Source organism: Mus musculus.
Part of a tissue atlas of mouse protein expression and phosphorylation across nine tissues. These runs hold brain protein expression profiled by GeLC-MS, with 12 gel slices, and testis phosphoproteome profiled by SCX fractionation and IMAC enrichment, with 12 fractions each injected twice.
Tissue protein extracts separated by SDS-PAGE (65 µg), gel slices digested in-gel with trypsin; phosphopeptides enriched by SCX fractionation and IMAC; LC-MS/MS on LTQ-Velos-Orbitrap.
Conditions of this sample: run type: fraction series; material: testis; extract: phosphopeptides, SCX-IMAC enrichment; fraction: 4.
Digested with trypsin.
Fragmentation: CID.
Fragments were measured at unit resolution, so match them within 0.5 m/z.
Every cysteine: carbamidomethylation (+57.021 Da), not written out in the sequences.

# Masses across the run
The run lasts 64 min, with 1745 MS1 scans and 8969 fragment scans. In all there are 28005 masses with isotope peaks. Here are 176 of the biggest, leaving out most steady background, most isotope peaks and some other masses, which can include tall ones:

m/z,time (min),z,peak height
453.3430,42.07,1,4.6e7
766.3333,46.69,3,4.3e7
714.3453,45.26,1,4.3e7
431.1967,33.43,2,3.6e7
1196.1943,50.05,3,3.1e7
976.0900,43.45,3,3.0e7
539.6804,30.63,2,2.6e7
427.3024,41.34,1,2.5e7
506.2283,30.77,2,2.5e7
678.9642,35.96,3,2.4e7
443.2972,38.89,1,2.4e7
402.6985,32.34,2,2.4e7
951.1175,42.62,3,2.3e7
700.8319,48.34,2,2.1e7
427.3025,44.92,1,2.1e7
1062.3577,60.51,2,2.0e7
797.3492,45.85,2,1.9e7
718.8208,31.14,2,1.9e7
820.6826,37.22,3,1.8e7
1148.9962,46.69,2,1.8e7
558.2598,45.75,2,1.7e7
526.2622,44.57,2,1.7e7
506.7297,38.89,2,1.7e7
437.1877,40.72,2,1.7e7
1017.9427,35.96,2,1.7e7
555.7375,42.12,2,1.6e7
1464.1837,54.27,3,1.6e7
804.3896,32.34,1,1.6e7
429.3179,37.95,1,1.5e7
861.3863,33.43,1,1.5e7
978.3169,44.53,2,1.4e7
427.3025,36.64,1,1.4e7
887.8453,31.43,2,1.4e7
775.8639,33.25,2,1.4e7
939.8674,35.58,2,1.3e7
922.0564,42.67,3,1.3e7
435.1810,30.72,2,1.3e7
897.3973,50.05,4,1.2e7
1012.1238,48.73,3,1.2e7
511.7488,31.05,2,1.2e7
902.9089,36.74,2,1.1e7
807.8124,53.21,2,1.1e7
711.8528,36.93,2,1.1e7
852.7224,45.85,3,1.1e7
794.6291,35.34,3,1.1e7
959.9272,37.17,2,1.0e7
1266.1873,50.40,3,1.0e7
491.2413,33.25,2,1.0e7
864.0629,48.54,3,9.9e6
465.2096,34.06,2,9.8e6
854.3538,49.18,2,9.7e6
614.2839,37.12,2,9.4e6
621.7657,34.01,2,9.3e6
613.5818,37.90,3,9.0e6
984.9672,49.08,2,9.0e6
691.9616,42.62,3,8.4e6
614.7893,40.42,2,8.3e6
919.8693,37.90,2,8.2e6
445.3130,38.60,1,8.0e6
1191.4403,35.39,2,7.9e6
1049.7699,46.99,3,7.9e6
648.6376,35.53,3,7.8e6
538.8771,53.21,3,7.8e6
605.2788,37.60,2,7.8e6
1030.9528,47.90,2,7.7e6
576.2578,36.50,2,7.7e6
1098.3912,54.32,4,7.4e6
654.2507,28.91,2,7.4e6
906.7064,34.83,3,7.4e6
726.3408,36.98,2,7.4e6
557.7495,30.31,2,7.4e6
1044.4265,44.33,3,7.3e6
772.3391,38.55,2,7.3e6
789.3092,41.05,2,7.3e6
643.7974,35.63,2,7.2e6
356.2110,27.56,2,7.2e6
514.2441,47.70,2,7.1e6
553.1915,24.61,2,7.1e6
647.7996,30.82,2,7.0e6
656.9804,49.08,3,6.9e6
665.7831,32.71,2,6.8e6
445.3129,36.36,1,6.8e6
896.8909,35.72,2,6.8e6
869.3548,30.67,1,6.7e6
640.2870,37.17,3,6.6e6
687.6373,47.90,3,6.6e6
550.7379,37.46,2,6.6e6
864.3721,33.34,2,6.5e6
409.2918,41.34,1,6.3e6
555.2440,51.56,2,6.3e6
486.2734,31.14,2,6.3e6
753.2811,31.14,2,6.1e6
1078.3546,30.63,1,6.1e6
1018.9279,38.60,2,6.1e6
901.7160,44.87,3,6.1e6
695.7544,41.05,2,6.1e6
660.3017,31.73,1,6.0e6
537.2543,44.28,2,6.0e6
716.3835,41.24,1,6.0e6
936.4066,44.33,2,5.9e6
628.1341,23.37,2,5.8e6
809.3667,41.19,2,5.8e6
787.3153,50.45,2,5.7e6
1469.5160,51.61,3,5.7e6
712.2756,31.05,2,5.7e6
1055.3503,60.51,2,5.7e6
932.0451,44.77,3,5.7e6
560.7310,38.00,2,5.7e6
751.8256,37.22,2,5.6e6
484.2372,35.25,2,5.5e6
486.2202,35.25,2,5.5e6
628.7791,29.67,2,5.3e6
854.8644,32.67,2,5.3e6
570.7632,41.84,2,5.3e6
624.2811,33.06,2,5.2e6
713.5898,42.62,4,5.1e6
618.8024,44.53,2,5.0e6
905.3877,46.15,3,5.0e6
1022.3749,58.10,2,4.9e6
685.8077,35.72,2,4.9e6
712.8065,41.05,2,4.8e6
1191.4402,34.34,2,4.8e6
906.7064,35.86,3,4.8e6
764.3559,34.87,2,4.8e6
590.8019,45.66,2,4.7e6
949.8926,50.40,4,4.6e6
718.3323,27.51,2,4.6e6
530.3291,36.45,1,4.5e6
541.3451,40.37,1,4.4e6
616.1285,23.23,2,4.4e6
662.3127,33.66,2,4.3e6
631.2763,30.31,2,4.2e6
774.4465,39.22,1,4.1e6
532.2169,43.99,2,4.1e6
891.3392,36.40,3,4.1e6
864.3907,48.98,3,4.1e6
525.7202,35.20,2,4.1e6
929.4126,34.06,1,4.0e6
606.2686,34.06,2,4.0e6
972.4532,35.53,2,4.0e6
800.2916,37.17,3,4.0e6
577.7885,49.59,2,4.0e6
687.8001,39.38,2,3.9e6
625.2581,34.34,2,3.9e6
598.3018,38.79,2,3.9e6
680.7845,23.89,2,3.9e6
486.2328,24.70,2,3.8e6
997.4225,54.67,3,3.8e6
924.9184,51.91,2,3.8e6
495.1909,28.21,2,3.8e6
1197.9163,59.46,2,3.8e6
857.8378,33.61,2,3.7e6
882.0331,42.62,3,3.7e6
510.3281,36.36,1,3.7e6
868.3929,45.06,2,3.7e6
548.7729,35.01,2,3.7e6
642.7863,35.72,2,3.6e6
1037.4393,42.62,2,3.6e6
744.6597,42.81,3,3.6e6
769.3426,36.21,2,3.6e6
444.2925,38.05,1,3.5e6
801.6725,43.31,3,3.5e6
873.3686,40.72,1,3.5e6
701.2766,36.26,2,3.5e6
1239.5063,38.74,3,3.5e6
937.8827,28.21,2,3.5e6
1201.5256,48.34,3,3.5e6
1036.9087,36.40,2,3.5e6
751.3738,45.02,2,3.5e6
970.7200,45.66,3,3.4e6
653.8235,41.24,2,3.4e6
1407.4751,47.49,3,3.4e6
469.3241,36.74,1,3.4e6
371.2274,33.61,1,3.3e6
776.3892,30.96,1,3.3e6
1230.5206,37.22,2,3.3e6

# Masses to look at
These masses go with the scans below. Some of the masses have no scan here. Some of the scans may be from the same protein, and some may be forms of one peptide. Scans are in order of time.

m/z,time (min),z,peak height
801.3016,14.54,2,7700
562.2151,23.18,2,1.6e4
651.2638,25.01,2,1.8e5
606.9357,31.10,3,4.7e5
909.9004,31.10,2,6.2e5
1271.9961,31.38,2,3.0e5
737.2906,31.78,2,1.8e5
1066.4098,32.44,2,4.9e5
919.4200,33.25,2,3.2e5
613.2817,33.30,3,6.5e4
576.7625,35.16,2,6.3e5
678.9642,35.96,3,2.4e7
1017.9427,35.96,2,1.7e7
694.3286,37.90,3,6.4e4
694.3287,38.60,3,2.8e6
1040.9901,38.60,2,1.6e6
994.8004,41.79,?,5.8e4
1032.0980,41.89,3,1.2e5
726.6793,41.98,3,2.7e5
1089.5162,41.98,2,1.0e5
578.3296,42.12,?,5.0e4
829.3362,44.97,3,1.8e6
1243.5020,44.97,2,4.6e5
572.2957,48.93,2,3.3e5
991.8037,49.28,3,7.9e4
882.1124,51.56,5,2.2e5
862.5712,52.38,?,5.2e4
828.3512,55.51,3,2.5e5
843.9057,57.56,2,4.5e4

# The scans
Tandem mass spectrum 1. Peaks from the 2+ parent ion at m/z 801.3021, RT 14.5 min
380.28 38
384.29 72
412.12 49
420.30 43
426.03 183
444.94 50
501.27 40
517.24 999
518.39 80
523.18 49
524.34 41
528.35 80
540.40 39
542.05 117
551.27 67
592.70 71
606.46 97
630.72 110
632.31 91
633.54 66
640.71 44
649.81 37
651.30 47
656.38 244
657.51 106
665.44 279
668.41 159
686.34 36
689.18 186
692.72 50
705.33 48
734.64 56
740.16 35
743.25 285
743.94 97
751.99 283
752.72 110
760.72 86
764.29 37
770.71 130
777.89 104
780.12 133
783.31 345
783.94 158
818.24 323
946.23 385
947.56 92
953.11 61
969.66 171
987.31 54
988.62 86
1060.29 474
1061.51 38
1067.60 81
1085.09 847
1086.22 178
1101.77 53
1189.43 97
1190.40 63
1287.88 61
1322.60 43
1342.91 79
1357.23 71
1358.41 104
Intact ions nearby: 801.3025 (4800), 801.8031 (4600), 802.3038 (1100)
Proposed peptides: {"SSS(ph)AENQEGDPGTDK": "60%", "SS(ph)SAENQEGDPGTDK": "20%", "S(ph)SSAENQEGDPGTDK": "20%"}
The doubt is over which residue is modified.
Fragment assignments, assuming the first:
420.30	y4
517.24	y5
632.31	y6
689.18	y7
818.24	y8
946.23	y9
1060.29	y10
1189.43	y11
630.72	y12++
542.05	b5
783.94	b7
1085.09	b10
665.44	y13-H3PO4++
686.34	b7-H3PO4
953.11	b9-NH3
987.31	b10-H3PO4
1357.23	b14-H3PO4
752.72	prec-H3PO4++
518.39	y5 M+1
1086.22	b10 M+1
1190.40	y11 M+1

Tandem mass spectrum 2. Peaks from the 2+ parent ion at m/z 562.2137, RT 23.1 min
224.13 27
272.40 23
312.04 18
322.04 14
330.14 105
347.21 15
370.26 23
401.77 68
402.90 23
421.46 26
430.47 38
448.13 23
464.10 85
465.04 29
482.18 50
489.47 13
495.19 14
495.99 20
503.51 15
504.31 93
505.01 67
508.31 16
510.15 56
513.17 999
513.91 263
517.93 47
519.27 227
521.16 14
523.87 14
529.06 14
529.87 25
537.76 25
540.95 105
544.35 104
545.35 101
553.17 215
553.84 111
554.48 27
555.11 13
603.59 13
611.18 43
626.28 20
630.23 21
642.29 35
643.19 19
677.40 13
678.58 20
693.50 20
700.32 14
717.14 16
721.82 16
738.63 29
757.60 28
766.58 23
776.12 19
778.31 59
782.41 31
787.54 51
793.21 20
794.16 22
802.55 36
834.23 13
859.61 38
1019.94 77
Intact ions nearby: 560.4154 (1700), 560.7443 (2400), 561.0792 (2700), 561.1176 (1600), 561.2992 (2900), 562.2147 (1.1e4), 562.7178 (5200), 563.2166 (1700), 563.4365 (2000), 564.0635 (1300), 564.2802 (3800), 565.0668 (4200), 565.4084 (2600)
Proposed peptides: {"S(ph)PGCEPGSPR": "95%"}
Fragment assignments:
272.40	y2
642.29	y6
802.55	y7
401.77	y7++
859.61	y8
430.47	y8++
482.18	b4
611.18	b5
224.13	b3-H3PO4
464.10	b4-H2O
553.17	prec-H2O++
465.04	b4-H2O M+1
643.19	y6 M+1

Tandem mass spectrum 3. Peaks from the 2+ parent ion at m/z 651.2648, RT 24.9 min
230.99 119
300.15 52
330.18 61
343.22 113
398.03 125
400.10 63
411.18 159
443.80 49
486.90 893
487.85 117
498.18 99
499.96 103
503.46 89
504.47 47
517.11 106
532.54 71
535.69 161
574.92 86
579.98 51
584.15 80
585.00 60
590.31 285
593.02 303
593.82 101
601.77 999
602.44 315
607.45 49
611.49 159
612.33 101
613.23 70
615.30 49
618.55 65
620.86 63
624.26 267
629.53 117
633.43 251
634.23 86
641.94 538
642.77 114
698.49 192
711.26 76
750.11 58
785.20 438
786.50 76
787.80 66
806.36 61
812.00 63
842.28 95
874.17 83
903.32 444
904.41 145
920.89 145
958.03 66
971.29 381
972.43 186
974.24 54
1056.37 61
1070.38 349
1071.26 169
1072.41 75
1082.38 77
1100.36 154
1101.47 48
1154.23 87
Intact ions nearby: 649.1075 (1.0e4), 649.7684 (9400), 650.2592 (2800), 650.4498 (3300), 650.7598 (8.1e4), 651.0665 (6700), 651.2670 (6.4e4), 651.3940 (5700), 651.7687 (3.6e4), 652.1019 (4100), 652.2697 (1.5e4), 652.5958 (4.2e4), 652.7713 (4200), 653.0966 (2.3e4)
Proposed peptides: {"SNEGESSLSS(ph)PK": "85%"}
Fragment assignments:
411.18	y3
498.18	y4
611.49	y5
698.49	y6
785.20	y7
971.29	y9
1100.36	y10
517.11	b5
400.10	y4-H3PO4
1082.38	y10-H2O
499.96	b5-NH3
874.17	b9-NH3
602.44	prec-H3PO4++
641.94	prec-H2O++
972.43	y9 M+1
1101.47	y10 M+1

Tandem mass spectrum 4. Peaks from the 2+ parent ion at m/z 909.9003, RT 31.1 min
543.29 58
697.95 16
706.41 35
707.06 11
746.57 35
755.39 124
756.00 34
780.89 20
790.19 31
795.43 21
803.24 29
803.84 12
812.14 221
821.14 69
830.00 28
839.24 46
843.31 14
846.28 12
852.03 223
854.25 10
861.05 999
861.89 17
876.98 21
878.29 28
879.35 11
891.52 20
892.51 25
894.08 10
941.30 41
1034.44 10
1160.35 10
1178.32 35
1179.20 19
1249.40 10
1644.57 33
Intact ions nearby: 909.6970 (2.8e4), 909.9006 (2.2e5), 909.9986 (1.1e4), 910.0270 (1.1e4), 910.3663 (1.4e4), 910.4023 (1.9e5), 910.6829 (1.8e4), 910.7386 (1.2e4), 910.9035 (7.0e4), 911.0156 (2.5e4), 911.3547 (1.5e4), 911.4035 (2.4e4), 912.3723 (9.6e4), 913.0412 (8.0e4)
Proposed peptides: {"AAS(ph)PYSQRPAS(ph)PTAVR": "95%"}
Fragment assignments:
543.29	y5
878.29	y8
755.39	y13++
839.24	y14++
941.30	b8
1644.57	b15
706.41	y13-H3PO4++
830.00	y14-H2O++
843.31	b8-H3PO4
1178.32	b11-H3PO4
861.05	prec-H3PO4++
879.35	y8 M+1
1179.20	b11-H3PO4 M+1

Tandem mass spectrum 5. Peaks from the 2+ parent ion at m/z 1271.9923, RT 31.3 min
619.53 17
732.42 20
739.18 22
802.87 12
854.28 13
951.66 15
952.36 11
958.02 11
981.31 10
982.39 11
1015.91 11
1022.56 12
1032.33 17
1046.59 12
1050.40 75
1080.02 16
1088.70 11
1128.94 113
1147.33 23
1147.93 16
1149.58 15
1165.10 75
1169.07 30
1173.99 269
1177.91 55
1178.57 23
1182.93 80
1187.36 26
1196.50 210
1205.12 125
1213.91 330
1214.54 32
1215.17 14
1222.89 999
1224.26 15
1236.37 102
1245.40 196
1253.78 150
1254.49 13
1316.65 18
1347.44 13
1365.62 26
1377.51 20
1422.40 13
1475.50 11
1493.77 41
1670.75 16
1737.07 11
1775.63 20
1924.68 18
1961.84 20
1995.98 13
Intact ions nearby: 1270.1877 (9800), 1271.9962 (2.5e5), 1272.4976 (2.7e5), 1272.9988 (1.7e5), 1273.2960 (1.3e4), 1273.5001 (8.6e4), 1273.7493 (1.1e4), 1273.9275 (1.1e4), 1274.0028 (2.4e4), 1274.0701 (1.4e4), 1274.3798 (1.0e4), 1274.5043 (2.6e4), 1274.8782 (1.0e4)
Proposed peptides: {"STPES(ph)GES(ph)DKESVGSSSLGNEGSR": "80%", "ST(ph)PESGES(ph)DKESVGSSSLGNEGSR": "5%", "S(ph)TPESGES(ph)DKESVGSSSLGNEGSR": "5%"}
The doubt is over which residue is modified.
Fragment assignments, assuming the first:
732.42	y7
1236.37	y13
1365.62	y14
1493.77	y15
1775.63	y17
1177.91	y22++
1178.57	b10
1128.94	y22-H3PO4++
1169.07	y22-H2O++
952.36	b9-H3PO4
1377.51	b12-NH3
1222.89	prec-H3PO4++

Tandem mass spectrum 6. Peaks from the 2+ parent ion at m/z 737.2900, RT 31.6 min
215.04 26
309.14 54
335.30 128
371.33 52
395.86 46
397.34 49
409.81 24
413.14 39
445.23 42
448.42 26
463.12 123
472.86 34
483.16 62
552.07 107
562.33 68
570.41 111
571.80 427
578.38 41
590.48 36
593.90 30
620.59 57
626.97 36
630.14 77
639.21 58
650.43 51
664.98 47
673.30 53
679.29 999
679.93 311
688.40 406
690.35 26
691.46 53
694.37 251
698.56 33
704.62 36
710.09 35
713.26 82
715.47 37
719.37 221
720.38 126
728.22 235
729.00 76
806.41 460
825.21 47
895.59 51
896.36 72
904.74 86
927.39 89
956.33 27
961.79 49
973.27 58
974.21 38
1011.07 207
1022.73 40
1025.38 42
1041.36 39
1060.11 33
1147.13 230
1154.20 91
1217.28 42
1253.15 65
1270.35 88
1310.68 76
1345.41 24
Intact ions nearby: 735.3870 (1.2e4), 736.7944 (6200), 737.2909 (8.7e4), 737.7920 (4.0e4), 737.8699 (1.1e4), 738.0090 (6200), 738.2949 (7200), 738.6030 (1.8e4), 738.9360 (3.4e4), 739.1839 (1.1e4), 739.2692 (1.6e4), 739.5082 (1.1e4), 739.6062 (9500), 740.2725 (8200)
Proposed peptides: {"TPQSSS(ph)PMDQMGK": "95%"}
Fragment assignments:
335.30	y3
463.12	y4
806.41	y7
973.27	y8
1147.13	y10
896.36	b8
1011.07	b9
1270.35	b11
445.23	y4-H2O
956.33	y8-NH3
309.14	b3-H2O
483.16	b5-H2O
1041.36	b10-H3PO4
688.40	prec-H3PO4++
728.22	prec-H2O++
974.21	y8 M+1

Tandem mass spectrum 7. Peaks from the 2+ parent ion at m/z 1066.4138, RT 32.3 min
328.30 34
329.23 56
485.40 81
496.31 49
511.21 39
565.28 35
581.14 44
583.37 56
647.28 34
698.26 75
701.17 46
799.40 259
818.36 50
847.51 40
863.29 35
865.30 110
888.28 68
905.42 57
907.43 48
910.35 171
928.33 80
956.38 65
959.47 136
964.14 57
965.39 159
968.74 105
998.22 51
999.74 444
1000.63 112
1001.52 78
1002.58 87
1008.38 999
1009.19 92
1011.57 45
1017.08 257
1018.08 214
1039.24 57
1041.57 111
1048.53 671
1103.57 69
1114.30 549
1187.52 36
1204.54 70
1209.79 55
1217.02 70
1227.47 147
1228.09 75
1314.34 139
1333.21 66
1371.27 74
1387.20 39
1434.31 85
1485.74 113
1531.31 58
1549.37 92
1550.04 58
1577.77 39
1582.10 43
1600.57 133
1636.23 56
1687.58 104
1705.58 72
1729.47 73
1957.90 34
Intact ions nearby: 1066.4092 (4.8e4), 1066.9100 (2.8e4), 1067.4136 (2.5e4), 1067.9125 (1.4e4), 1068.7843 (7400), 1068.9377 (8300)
Proposed peptides: {"AMAEEDNGSIGEETDSS(ph)PGR": "95%"}
Fragment assignments:
329.23	y3
496.31	y4
583.37	y5
698.26	y6
799.40	y7
928.33	y8
1114.30	y10
1227.47	y11
1314.34	y12
1485.74	y14
1600.57	y15
1729.47	y16
865.30	y16++
965.39	y18++
647.28	b6
818.36	b8
905.42	b9
1204.54	b12
1434.31	b14
1549.37	b15
485.40	y5-H3PO4
701.17	y7-H3PO4
910.35	y8-H2O
959.47	y9-H3PO4
1039.24	y9-H2O
956.38	y18-H2O++
888.28	b9-NH3
1187.52	b12-NH3
1705.58	b17-H3PO4

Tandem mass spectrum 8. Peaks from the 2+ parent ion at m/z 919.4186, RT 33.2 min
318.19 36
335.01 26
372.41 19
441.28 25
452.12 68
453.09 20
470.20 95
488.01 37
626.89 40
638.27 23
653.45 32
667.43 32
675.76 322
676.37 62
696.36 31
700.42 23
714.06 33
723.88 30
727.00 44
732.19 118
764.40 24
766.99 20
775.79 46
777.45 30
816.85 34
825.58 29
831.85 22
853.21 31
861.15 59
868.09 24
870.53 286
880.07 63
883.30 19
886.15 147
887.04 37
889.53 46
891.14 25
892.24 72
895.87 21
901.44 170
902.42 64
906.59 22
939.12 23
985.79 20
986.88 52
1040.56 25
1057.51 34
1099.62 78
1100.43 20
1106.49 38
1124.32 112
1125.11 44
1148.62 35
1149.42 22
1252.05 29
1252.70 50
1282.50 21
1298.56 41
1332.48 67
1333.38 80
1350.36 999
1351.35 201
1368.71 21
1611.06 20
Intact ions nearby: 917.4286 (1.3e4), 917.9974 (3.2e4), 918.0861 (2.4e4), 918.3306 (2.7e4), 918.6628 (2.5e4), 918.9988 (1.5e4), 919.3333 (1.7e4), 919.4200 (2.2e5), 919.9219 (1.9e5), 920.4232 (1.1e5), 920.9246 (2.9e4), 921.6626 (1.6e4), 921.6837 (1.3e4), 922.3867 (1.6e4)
Proposed peptides: {"TSVSLPESQQQNS(ph)PQK": "99%"}
Fragment assignments:
372.41	y3
653.45	y5
1124.32	y9
1350.36	y11
675.76	y11++
732.19	y12++
825.58	y14++
1057.51	b10
441.28	y4-H3PO4
764.40	y6-NH3
1106.49	y9-H2O
1252.70	y11-H3PO4
1332.48	y11-H2O
727.00	y13-H3PO4++
470.20	b5-H2O
696.36	b7-H2O
1040.56	b10-NH3
1282.50	b12-NH3
1368.71	b13-H3PO4
901.44	a9
870.53	prec-H3PO4++
1351.35	y11 M+1

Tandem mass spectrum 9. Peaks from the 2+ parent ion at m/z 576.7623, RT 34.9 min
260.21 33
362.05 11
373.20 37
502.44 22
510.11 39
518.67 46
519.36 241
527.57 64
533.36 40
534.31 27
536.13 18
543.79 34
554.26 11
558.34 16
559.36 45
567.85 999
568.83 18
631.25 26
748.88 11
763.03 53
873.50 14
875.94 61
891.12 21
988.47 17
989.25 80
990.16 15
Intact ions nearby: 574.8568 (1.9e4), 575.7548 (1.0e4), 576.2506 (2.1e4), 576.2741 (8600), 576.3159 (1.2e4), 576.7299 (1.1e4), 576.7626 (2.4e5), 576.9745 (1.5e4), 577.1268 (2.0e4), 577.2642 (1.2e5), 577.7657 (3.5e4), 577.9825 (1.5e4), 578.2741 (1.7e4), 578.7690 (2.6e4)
Proposed peptides: not identified

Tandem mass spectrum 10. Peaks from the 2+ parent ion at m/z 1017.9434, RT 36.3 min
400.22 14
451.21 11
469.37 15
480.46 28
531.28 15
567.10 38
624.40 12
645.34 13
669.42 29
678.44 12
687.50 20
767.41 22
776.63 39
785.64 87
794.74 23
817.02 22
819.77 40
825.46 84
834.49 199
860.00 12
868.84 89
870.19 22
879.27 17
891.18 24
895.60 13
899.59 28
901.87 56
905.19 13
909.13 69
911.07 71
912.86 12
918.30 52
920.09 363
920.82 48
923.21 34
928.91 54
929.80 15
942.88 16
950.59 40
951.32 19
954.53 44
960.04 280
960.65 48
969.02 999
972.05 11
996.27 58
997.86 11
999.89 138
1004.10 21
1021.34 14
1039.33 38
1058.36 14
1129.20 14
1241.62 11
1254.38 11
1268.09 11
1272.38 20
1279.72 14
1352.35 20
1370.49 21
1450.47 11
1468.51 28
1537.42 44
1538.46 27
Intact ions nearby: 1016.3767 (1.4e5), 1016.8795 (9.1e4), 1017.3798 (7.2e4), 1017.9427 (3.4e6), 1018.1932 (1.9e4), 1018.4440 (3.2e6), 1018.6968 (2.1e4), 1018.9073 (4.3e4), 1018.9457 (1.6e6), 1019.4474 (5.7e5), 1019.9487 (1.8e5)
Proposed peptides: {"SLS(ph)PLSGTTDTKAES(ph)PAGR": "95%"}
Fragment assignments:
767.41	y7
996.27	y9
834.49	y16++
1039.33	b10
1468.51	b14
669.42	y7-H3PO4
1272.38	y13-H3PO4
1352.35	y13-H2O
825.46	y16-H2O++
868.84	y17-H3PO4++
1241.62	b13-H3PO4
1537.42	b15-H3PO4
785.64	y15++ or y16-H3PO4++
969.02	prec-H3PO4++
1538.46	b15-H3PO4 M+1

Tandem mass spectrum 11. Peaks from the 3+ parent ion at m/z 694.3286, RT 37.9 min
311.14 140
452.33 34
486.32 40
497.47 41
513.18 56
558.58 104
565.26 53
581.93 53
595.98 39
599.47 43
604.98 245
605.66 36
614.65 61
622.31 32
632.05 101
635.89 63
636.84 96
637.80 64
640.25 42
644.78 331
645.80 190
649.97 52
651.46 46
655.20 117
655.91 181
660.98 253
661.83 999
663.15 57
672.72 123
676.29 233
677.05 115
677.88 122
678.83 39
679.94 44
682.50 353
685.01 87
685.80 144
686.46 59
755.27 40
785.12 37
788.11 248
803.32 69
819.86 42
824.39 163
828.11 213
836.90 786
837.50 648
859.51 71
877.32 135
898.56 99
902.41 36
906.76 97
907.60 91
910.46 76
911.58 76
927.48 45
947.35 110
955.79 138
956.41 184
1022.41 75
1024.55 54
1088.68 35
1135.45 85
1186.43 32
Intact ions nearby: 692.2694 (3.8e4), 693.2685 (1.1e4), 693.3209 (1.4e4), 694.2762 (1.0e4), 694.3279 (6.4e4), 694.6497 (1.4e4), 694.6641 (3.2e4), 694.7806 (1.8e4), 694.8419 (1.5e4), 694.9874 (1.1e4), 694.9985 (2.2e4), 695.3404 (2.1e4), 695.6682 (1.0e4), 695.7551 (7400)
Proposed peptides: {"GIGT(ph)PPNTTPIKNGS(ph)PEIK": "95%"}
Fragment assignments:
486.32	y4
824.39	y7
581.93	y10++
682.50	y12++
836.90	y15++
558.58	y15+++
927.48	y16++
956.41	y17++
565.26	b11++
686.46	b13++
828.11	y15-H2O++
311.14	b4-H3PO4
788.11	y15-H3PO4++ or y14++
661.83	prec-H3PO4+++

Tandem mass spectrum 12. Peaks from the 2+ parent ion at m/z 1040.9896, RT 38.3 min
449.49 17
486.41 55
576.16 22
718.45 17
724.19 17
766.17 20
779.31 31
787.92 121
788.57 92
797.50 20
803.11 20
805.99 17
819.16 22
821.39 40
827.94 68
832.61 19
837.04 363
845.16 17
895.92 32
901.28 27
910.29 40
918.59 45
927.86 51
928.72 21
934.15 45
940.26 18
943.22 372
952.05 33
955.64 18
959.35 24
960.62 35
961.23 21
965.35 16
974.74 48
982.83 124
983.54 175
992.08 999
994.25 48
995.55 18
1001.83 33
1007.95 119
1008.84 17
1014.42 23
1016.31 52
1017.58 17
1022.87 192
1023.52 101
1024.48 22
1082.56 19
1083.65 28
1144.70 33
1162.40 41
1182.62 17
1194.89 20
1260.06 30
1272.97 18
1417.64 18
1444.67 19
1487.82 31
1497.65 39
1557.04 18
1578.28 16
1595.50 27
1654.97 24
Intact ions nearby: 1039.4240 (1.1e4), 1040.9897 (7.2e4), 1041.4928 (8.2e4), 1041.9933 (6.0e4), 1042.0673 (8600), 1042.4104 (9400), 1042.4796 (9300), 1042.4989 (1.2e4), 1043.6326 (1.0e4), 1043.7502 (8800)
Proposed peptides: {"GIGT(ph)PPNTTPIKNGS(ph)PEIK": "95%"}
Fragment assignments:
486.41	y4
1162.40	y10
788.57	y14++
837.04	y15++
1016.31	b10
1595.50	b15
787.92	y15-H3PO4++
821.39	b9-H3PO4
901.28	b9-H2O
1497.65	b15-H3PO4
992.08	prec-H3PO4++

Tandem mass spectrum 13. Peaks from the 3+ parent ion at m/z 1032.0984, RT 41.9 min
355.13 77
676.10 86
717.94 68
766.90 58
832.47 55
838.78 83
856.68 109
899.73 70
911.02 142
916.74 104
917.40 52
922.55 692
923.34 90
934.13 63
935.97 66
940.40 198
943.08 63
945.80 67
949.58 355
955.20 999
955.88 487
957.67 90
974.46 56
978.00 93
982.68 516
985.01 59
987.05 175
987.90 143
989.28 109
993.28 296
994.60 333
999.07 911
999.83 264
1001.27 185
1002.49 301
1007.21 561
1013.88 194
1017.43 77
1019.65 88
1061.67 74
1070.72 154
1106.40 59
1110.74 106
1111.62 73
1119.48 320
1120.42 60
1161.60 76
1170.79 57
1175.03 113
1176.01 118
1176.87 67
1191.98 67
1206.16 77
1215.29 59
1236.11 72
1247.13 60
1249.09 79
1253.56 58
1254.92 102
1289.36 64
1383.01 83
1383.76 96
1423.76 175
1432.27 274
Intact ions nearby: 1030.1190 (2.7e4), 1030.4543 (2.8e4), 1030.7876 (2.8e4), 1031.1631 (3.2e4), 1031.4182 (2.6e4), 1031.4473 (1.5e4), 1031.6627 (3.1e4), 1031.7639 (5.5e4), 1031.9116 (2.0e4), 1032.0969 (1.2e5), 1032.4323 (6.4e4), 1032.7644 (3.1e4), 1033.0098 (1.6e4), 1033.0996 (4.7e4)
Proposed peptides: {"TEPEQGTLYSPEQTS(ph)LHESEGS(ph)LGNSR with an M+1 precursor": "25%", "TEPEQGTLYSPEQTS(ph)LHESEGSLGNS(ph)R with an M+1 precursor": "25%", "TEPEQGTLYSPEQTSLHES(ph)EGSLGNS(ph)R with an M+1 precursor": "10%", "TEPEQGTLYSPEQTSLHES(ph)EGS(ph)LGNSR with an M+1 precursor": "10%"}
The doubt is over which residue is modified.
Fragment assignments, assuming the first:
766.90	y13++
994.60	y17++
1119.48	y19++
1176.01	y20++
1254.92	y22++
1383.76	y24++
1432.27	y25++
955.20	y25+++
1019.65	b9
1106.40	b10
1017.43	y10-H3PO4
717.94	y13-H3PO4++
832.47	y15-H3PO4++
1070.72	y19-H3PO4++
1206.16	y22-H3PO4++
1002.49	b9-NH3
922.55	y25-H3PO4+++ or y24+++
999.07	prec-H3PO4+++

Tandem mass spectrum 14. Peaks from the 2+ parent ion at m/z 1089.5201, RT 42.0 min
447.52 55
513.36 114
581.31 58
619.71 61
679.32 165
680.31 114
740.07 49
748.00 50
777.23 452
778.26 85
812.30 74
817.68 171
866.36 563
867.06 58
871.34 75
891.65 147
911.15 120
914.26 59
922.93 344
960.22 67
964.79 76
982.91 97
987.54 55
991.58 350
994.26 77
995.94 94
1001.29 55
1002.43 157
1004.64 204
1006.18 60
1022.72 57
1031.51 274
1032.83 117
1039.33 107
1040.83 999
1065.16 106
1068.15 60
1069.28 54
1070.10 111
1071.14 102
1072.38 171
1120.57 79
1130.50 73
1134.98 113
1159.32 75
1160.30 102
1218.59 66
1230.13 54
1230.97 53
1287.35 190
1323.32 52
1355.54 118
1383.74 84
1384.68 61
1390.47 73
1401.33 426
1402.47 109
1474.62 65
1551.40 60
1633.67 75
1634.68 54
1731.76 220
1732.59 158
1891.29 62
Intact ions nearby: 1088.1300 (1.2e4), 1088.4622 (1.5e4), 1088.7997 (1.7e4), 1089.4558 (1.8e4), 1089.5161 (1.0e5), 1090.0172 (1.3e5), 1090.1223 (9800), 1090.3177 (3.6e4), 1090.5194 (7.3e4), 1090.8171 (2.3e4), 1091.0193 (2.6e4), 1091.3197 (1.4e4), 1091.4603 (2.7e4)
Proposed peptides: {"VAYIPDETAAQQNPS(ph)PQLR": "99%"}
Fragment assignments:
513.36	y4
777.23	y6
891.65	y7
1218.59	y10
1390.47	y12
1731.76	y15
866.36	y15++
922.93	y16++
1004.64	y17++
1031.51	b10
1401.33	b13
679.32	y6-H3PO4
1002.43	y8-NH3
1130.50	y9-NH3
1120.57	y10-H3PO4
1633.67	y15-H3PO4
871.34	b8-H2O
1383.74	b13-H2O
817.68	y15-H3PO4++ or y14++
1040.83	prec-H3PO4++
778.26	y6 M+1
1402.47	b13 M+1
1732.59	y15 M+1

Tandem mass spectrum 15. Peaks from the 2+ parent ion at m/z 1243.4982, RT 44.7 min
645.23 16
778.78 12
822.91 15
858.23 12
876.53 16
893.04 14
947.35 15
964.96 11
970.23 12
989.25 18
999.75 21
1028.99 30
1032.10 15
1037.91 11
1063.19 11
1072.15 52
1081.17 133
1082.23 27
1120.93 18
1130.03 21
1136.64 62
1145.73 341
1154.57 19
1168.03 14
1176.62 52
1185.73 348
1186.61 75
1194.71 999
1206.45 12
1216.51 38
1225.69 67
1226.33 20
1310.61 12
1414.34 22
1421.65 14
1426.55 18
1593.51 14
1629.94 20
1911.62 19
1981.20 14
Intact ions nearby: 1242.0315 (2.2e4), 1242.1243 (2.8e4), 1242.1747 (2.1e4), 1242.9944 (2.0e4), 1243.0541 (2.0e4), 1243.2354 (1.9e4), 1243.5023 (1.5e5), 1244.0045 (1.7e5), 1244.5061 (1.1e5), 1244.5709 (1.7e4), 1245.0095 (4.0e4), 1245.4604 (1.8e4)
Proposed peptides: {"NLPSSMFVSSDDAS(ph)RS(ph)PASGEGK": "50%", "NLPSSMFVSSDDASRS(ph)PAS(ph)GEGK": "15%", "NLPSSMFVSS(ph)DDASRS(ph)PASGEGK": "5%"}
The doubt is over which residue is modified.
Fragment assignments, assuming the first:
1130.03	y21++
1081.17	y21-H3PO4++
999.75	b19-H3PO4++
1194.71	prec-H3PO4++

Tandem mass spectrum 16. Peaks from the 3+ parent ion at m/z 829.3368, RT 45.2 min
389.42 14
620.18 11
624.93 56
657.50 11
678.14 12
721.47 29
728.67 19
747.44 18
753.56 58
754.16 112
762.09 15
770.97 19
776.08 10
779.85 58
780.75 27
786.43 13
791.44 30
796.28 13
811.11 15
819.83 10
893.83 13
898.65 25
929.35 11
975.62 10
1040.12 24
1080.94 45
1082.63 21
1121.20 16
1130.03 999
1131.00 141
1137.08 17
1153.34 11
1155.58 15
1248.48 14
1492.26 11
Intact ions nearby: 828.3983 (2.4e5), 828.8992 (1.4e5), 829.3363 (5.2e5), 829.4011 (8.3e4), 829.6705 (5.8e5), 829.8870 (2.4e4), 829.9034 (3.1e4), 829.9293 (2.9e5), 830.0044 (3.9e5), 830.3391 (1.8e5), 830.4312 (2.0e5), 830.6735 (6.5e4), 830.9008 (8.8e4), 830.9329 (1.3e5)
Proposed peptides: {"NLPSSMFVSSDDASRS(ph)PAS(ph)GEGK": "30%", "NLPSSMFVSSDDAS(ph)RS(ph)PASGEGK": "25%", "NLPSSMFVSSDDAS(ph)RSPAS(ph)GEGK": "5%"}
The doubt is over which residue is modified.
Fragment assignments, assuming the first:
721.47	y20+++
1130.03	y21++
791.44	y22+++
1080.94	y21-H3PO4++
1040.12	b19-H2O++

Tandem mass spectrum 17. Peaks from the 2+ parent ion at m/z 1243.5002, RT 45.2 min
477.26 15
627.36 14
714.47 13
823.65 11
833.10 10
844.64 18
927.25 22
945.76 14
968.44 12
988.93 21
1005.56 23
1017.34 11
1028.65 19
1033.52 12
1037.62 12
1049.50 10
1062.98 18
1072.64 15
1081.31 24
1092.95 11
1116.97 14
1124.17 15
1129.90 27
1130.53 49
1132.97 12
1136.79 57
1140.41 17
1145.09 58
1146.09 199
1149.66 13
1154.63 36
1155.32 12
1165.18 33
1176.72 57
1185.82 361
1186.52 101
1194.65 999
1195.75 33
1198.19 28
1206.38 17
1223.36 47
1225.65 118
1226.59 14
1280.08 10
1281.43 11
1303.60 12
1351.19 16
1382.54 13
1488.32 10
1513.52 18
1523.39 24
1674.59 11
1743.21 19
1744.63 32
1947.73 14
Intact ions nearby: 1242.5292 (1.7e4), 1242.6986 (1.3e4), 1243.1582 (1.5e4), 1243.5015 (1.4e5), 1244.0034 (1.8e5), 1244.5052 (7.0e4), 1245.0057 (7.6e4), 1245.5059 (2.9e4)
Proposed peptides: {"NLPSSMFVSSDDAS(ph)RS(ph)PASGEGK": "75%", "NLPSSMFVSSDDAS(ph)RSPAS(ph)GEGK": "5%", "NLPSS(ph)MFVSSDDASRS(ph)PASGEGK": "5%"}
The doubt is over which residue is modified.
Fragment assignments, assuming the first:
1523.39	y14
1129.90	y21++
1186.52	y22++
1005.56	b18++
1223.36	y12-H3PO4
988.93	y19-H3PO4++
1194.65	prec-H3PO4++

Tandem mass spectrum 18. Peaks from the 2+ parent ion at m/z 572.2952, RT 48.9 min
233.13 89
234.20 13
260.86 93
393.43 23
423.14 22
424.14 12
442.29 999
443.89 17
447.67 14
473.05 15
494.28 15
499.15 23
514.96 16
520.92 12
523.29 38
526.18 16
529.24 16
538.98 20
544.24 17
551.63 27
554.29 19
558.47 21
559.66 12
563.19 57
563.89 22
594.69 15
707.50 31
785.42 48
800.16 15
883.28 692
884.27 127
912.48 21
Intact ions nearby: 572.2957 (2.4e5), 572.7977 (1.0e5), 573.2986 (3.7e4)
Proposed peptides: {"FLPS(ph)PVYLK": "75%"}
Fragment assignments:
423.14	y3
883.28	y7
442.29	y7++
260.86	b2
785.42	y7-H3PO4
233.13	a2
563.19	prec-H2O++

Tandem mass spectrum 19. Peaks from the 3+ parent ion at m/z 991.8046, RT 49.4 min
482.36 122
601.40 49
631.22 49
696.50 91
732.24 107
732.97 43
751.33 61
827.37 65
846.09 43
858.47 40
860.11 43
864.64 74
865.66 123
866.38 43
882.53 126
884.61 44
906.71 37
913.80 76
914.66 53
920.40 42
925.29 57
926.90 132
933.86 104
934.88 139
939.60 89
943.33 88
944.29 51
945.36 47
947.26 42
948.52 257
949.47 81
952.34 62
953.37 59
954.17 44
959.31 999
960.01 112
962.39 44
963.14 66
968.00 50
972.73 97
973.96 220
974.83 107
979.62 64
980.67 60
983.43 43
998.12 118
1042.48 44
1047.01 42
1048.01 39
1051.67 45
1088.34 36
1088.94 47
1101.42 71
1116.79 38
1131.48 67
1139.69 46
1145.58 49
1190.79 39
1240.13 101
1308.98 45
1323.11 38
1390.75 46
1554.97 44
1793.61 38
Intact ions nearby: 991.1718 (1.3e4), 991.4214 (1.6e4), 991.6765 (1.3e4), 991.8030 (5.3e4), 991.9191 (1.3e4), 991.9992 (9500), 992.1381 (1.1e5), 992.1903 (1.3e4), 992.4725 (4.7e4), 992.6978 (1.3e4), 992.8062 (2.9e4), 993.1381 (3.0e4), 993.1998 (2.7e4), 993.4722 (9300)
Proposed peptides: {"TVQS(ph)PNSSVPS(ph)PGLAGPVTMTSVHPPIR": "70%", "TVQSPNS(ph)SVPS(ph)PGLAGPVTMTSVHPPIR": "5%"}
The doubt is over which residue is modified.
Fragment assignments, assuming the first:
482.36	y4
906.71	y8
732.24	y14++
865.66	y17++
1047.01	y20++
1323.11	y25++
601.40	y5-H2O
948.52	y19-H3PO4++
1190.79	y24-H3PO4++
962.39	b9-H2O
979.62	b10-H3PO4
960.01	b19-H2O++
696.50	y13++ or b7-H3PO4
882.53	b9-H3PO4 or y25+++
959.31	prec-H3PO4+++

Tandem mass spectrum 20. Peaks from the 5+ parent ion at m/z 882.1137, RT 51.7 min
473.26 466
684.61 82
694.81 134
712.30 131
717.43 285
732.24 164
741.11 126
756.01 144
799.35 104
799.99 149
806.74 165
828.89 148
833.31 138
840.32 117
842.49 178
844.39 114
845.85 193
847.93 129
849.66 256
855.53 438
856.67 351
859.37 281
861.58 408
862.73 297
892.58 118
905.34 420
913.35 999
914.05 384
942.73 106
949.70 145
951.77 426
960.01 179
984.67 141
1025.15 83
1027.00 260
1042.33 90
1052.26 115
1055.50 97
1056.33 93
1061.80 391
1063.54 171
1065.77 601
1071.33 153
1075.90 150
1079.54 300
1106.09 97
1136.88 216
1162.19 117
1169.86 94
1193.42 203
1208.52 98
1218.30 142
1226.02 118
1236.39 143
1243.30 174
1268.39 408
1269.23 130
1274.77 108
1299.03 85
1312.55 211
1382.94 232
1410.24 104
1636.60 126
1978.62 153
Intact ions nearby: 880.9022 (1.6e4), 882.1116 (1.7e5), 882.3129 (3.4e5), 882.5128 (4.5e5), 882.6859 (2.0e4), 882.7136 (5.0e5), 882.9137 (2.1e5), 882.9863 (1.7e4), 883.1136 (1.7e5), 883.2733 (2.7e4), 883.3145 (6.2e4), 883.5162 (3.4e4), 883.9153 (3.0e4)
Proposed peptides: {"FSEMMDHM(ox)GGDEDVDLPEVDGADDDS(ph)QDS(ph)DDEKMPDLE": "40%", "FSEMM(ox)DHMGGDEDVDLPEVDGADDDS(ph)QDS(ph)DDEKMPDLE": "25%", "FSEM(ox)MDHMGGDEDVDLPEVDGADDDS(ph)QDS(ph)DDEKMPDLE": "25%"}
The doubt is over which residue is modified.
Fragment assignments, assuming the first:
473.26	y4
732.24	y6
861.58	y7
892.58	y14++
1071.33	y18++
1243.30	y21++
741.11	b6
799.35	b14++
913.35	b16++
1075.90	b19++
1162.19	b21++
1312.55	b24++
1268.39	b33+++
1382.94	b36+++
844.39	y7-NH3
1236.39	b11-H2O
1299.03	y23-H3PO4++ or y34-H2O+++

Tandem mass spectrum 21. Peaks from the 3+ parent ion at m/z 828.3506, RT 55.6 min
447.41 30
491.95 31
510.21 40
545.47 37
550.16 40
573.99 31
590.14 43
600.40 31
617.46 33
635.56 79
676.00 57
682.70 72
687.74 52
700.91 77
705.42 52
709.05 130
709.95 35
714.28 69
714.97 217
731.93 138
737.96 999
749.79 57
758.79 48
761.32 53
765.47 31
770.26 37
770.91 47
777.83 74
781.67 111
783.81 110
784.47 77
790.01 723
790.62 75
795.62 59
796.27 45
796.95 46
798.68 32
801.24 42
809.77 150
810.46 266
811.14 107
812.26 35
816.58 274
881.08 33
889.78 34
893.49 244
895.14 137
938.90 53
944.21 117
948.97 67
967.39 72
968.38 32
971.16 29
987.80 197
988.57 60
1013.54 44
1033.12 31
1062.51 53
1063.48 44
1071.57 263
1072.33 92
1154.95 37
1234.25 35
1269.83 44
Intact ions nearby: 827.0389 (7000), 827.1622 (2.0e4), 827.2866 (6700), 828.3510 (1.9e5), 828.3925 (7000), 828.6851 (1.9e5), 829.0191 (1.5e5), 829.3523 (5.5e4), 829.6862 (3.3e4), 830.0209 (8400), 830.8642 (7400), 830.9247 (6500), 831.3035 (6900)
Proposed peptides: {"SSS(ph)PASTS(ph)PPRGLMFDDVMAAAK": "80%", "S(ph)SSPASTS(ph)PPRGLMFDDVMAAAK": "10%", "SS(ph)SPASTS(ph)PPRGLMFDDVMAAAK": "5%"}
The doubt is over which residue is modified.
Fragment assignments, assuming the first:
705.42	y7
967.39	y9
809.77	y15++
893.49	y16++
1071.57	y20++
714.97	y20+++
1154.95	y21++
510.21	b5
758.79	b14++
895.14	y17-H3PO4++
737.96	y21-H3PO4+++
783.81	b15-H3PO4++
1013.54	b19-H3PO4++
944.21	y17++ or b9-H2O
987.80	y18++ or b18-H2O++
968.38	y9 M+1

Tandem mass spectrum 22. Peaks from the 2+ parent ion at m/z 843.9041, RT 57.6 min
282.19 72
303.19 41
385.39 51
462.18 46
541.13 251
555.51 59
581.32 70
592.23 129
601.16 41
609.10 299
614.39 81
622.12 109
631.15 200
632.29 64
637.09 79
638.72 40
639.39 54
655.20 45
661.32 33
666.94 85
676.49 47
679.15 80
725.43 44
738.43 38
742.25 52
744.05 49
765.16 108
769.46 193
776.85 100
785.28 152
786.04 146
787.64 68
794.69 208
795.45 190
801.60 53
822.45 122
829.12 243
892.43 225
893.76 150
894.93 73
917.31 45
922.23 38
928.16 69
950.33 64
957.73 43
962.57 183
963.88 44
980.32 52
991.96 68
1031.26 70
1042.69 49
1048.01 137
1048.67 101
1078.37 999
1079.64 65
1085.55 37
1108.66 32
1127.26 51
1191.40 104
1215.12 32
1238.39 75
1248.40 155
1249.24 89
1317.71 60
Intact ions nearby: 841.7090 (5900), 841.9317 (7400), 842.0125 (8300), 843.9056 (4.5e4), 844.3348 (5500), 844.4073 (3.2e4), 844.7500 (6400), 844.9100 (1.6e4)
Proposed peptides: {"FYQGLPWGVSS(ph)LPR": "60%", "FYQGLPWGVS(ph)SLPR": "35%"}
The doubt is over which residue is modified.
Fragment assignments, assuming the first:
738.43	y6
1078.37	y9
1191.40	y10
1248.40	y11
609.10	b5
892.43	b7
541.13	y5-H3PO4
622.12	y5-NH3
980.32	y9-H3PO4
592.23	b5-NH3
1031.26	b9-NH3
1317.71	b12-H3PO4
581.32	a5
794.69	prec-H3PO4++
1249.24	y11 M+1

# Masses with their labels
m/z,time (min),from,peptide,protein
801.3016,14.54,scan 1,SSS(ph)AENQEGDPGTDK (site uncertain),Nsd2
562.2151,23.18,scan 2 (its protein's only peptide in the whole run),S(ph)PGCEPGSPR,Znf768 (rests on one peptide)
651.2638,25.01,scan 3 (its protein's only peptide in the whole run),SNEGESSLSS(ph)PK,Uncharacterized protein CXorf49 homolog (Q9D454) (rests on one peptide)
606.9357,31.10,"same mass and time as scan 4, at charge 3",AAS(ph)PYSQRPAS(ph)PTAVR,Pkp4
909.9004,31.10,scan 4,AAS(ph)PYSQRPAS(ph)PTAVR,Pkp4
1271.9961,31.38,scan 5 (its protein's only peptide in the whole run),STPES(ph)GES(ph)DKESVGSSSLGNEGSR (site uncertain),Otud7b (rests on one peptide)
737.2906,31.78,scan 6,TPQSSS(ph)PMDQMGK,Arid1a
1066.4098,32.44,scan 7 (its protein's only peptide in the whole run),AMAEEDNGSIGEETDSS(ph)PGR,Stim1 (rests on one peptide)
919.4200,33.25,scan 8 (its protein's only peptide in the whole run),TSVSLPESQQQNS(ph)PQK,Jmjd1c (rests on one peptide)
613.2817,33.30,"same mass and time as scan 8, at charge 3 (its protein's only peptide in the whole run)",TSVSLPESQQQNS(ph)PQK,Jmjd1c (rests on one peptide)
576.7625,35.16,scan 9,unknown,-
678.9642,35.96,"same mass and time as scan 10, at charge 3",SLS(ph)PLSGTTDTKAES(ph)PAGR,Acin1
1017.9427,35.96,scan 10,SLS(ph)PLSGTTDTKAES(ph)PAGR,Acin1
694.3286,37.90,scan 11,GIGT(ph)PPNTTPIKNGS(ph)PEIK,Nsd2
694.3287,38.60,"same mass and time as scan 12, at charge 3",GIGT(ph)PPNTTPIKNGS(ph)PEIK,Nsd2
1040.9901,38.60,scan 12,GIGT(ph)PPNTTPIKNGS(ph)PEIK,Nsd2
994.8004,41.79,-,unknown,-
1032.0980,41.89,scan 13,TEPEQGTLYSPEQTS(ph)LHESEGS(ph)LGNSR with an M+1 precursor (only a guess),"Pkp4, if the peptide is right"
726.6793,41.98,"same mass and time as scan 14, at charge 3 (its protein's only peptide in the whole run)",VAYIPDETAAQQNPS(ph)PQLR,Igf2bp3 (rests on one peptide)
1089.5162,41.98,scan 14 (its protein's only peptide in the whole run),VAYIPDETAAQQNPS(ph)PQLR,Igf2bp3 (rests on one peptide)
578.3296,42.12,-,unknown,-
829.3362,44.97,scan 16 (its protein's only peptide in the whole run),NLPSSMFVSSDDASRS(ph)PAS(ph)GEGK (only a guess),"Dbr1, if the peptide is right (rests on one peptide)"
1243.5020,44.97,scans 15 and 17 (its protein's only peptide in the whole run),NLPSSMFVSSDDAS(ph)RS(ph)PASGEGK (site uncertain),Dbr1 (rests on one peptide)
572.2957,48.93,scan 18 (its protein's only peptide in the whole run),FLPS(ph)PVYLK (uncertain),"Gstm6, if the peptide is right (rests on one peptide)"
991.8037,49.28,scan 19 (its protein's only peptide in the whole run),TVQS(ph)PNSSVPS(ph)PGLAGPVTMTSVHPPIR (uncertain),"Trim24, if the peptide is right (rests on one peptide)"
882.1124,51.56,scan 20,FSEMMDHM(ox)GGDEDVDLPEVDGADDDS(ph)QDS(ph)DDEKMPDLE (site uncertain),Ptges3
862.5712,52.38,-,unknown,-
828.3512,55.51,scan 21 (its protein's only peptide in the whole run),SSS(ph)PASTS(ph)PPRGLMFDDVMAAAK (site uncertain),Tcp11l2 (rests on one peptide)
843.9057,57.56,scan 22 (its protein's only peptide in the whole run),FYQGLPWGVSS(ph)LPR (site uncertain),Amer1 (rests on one peptide)

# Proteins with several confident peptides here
- Scans 1, 11 and 12: 2 peptides of Histone-lysine N-methyltransferase NSD2 (Nsd2, Q8BVE8). These scans cover residues 107-125 and 406-420 of its 1365 residues.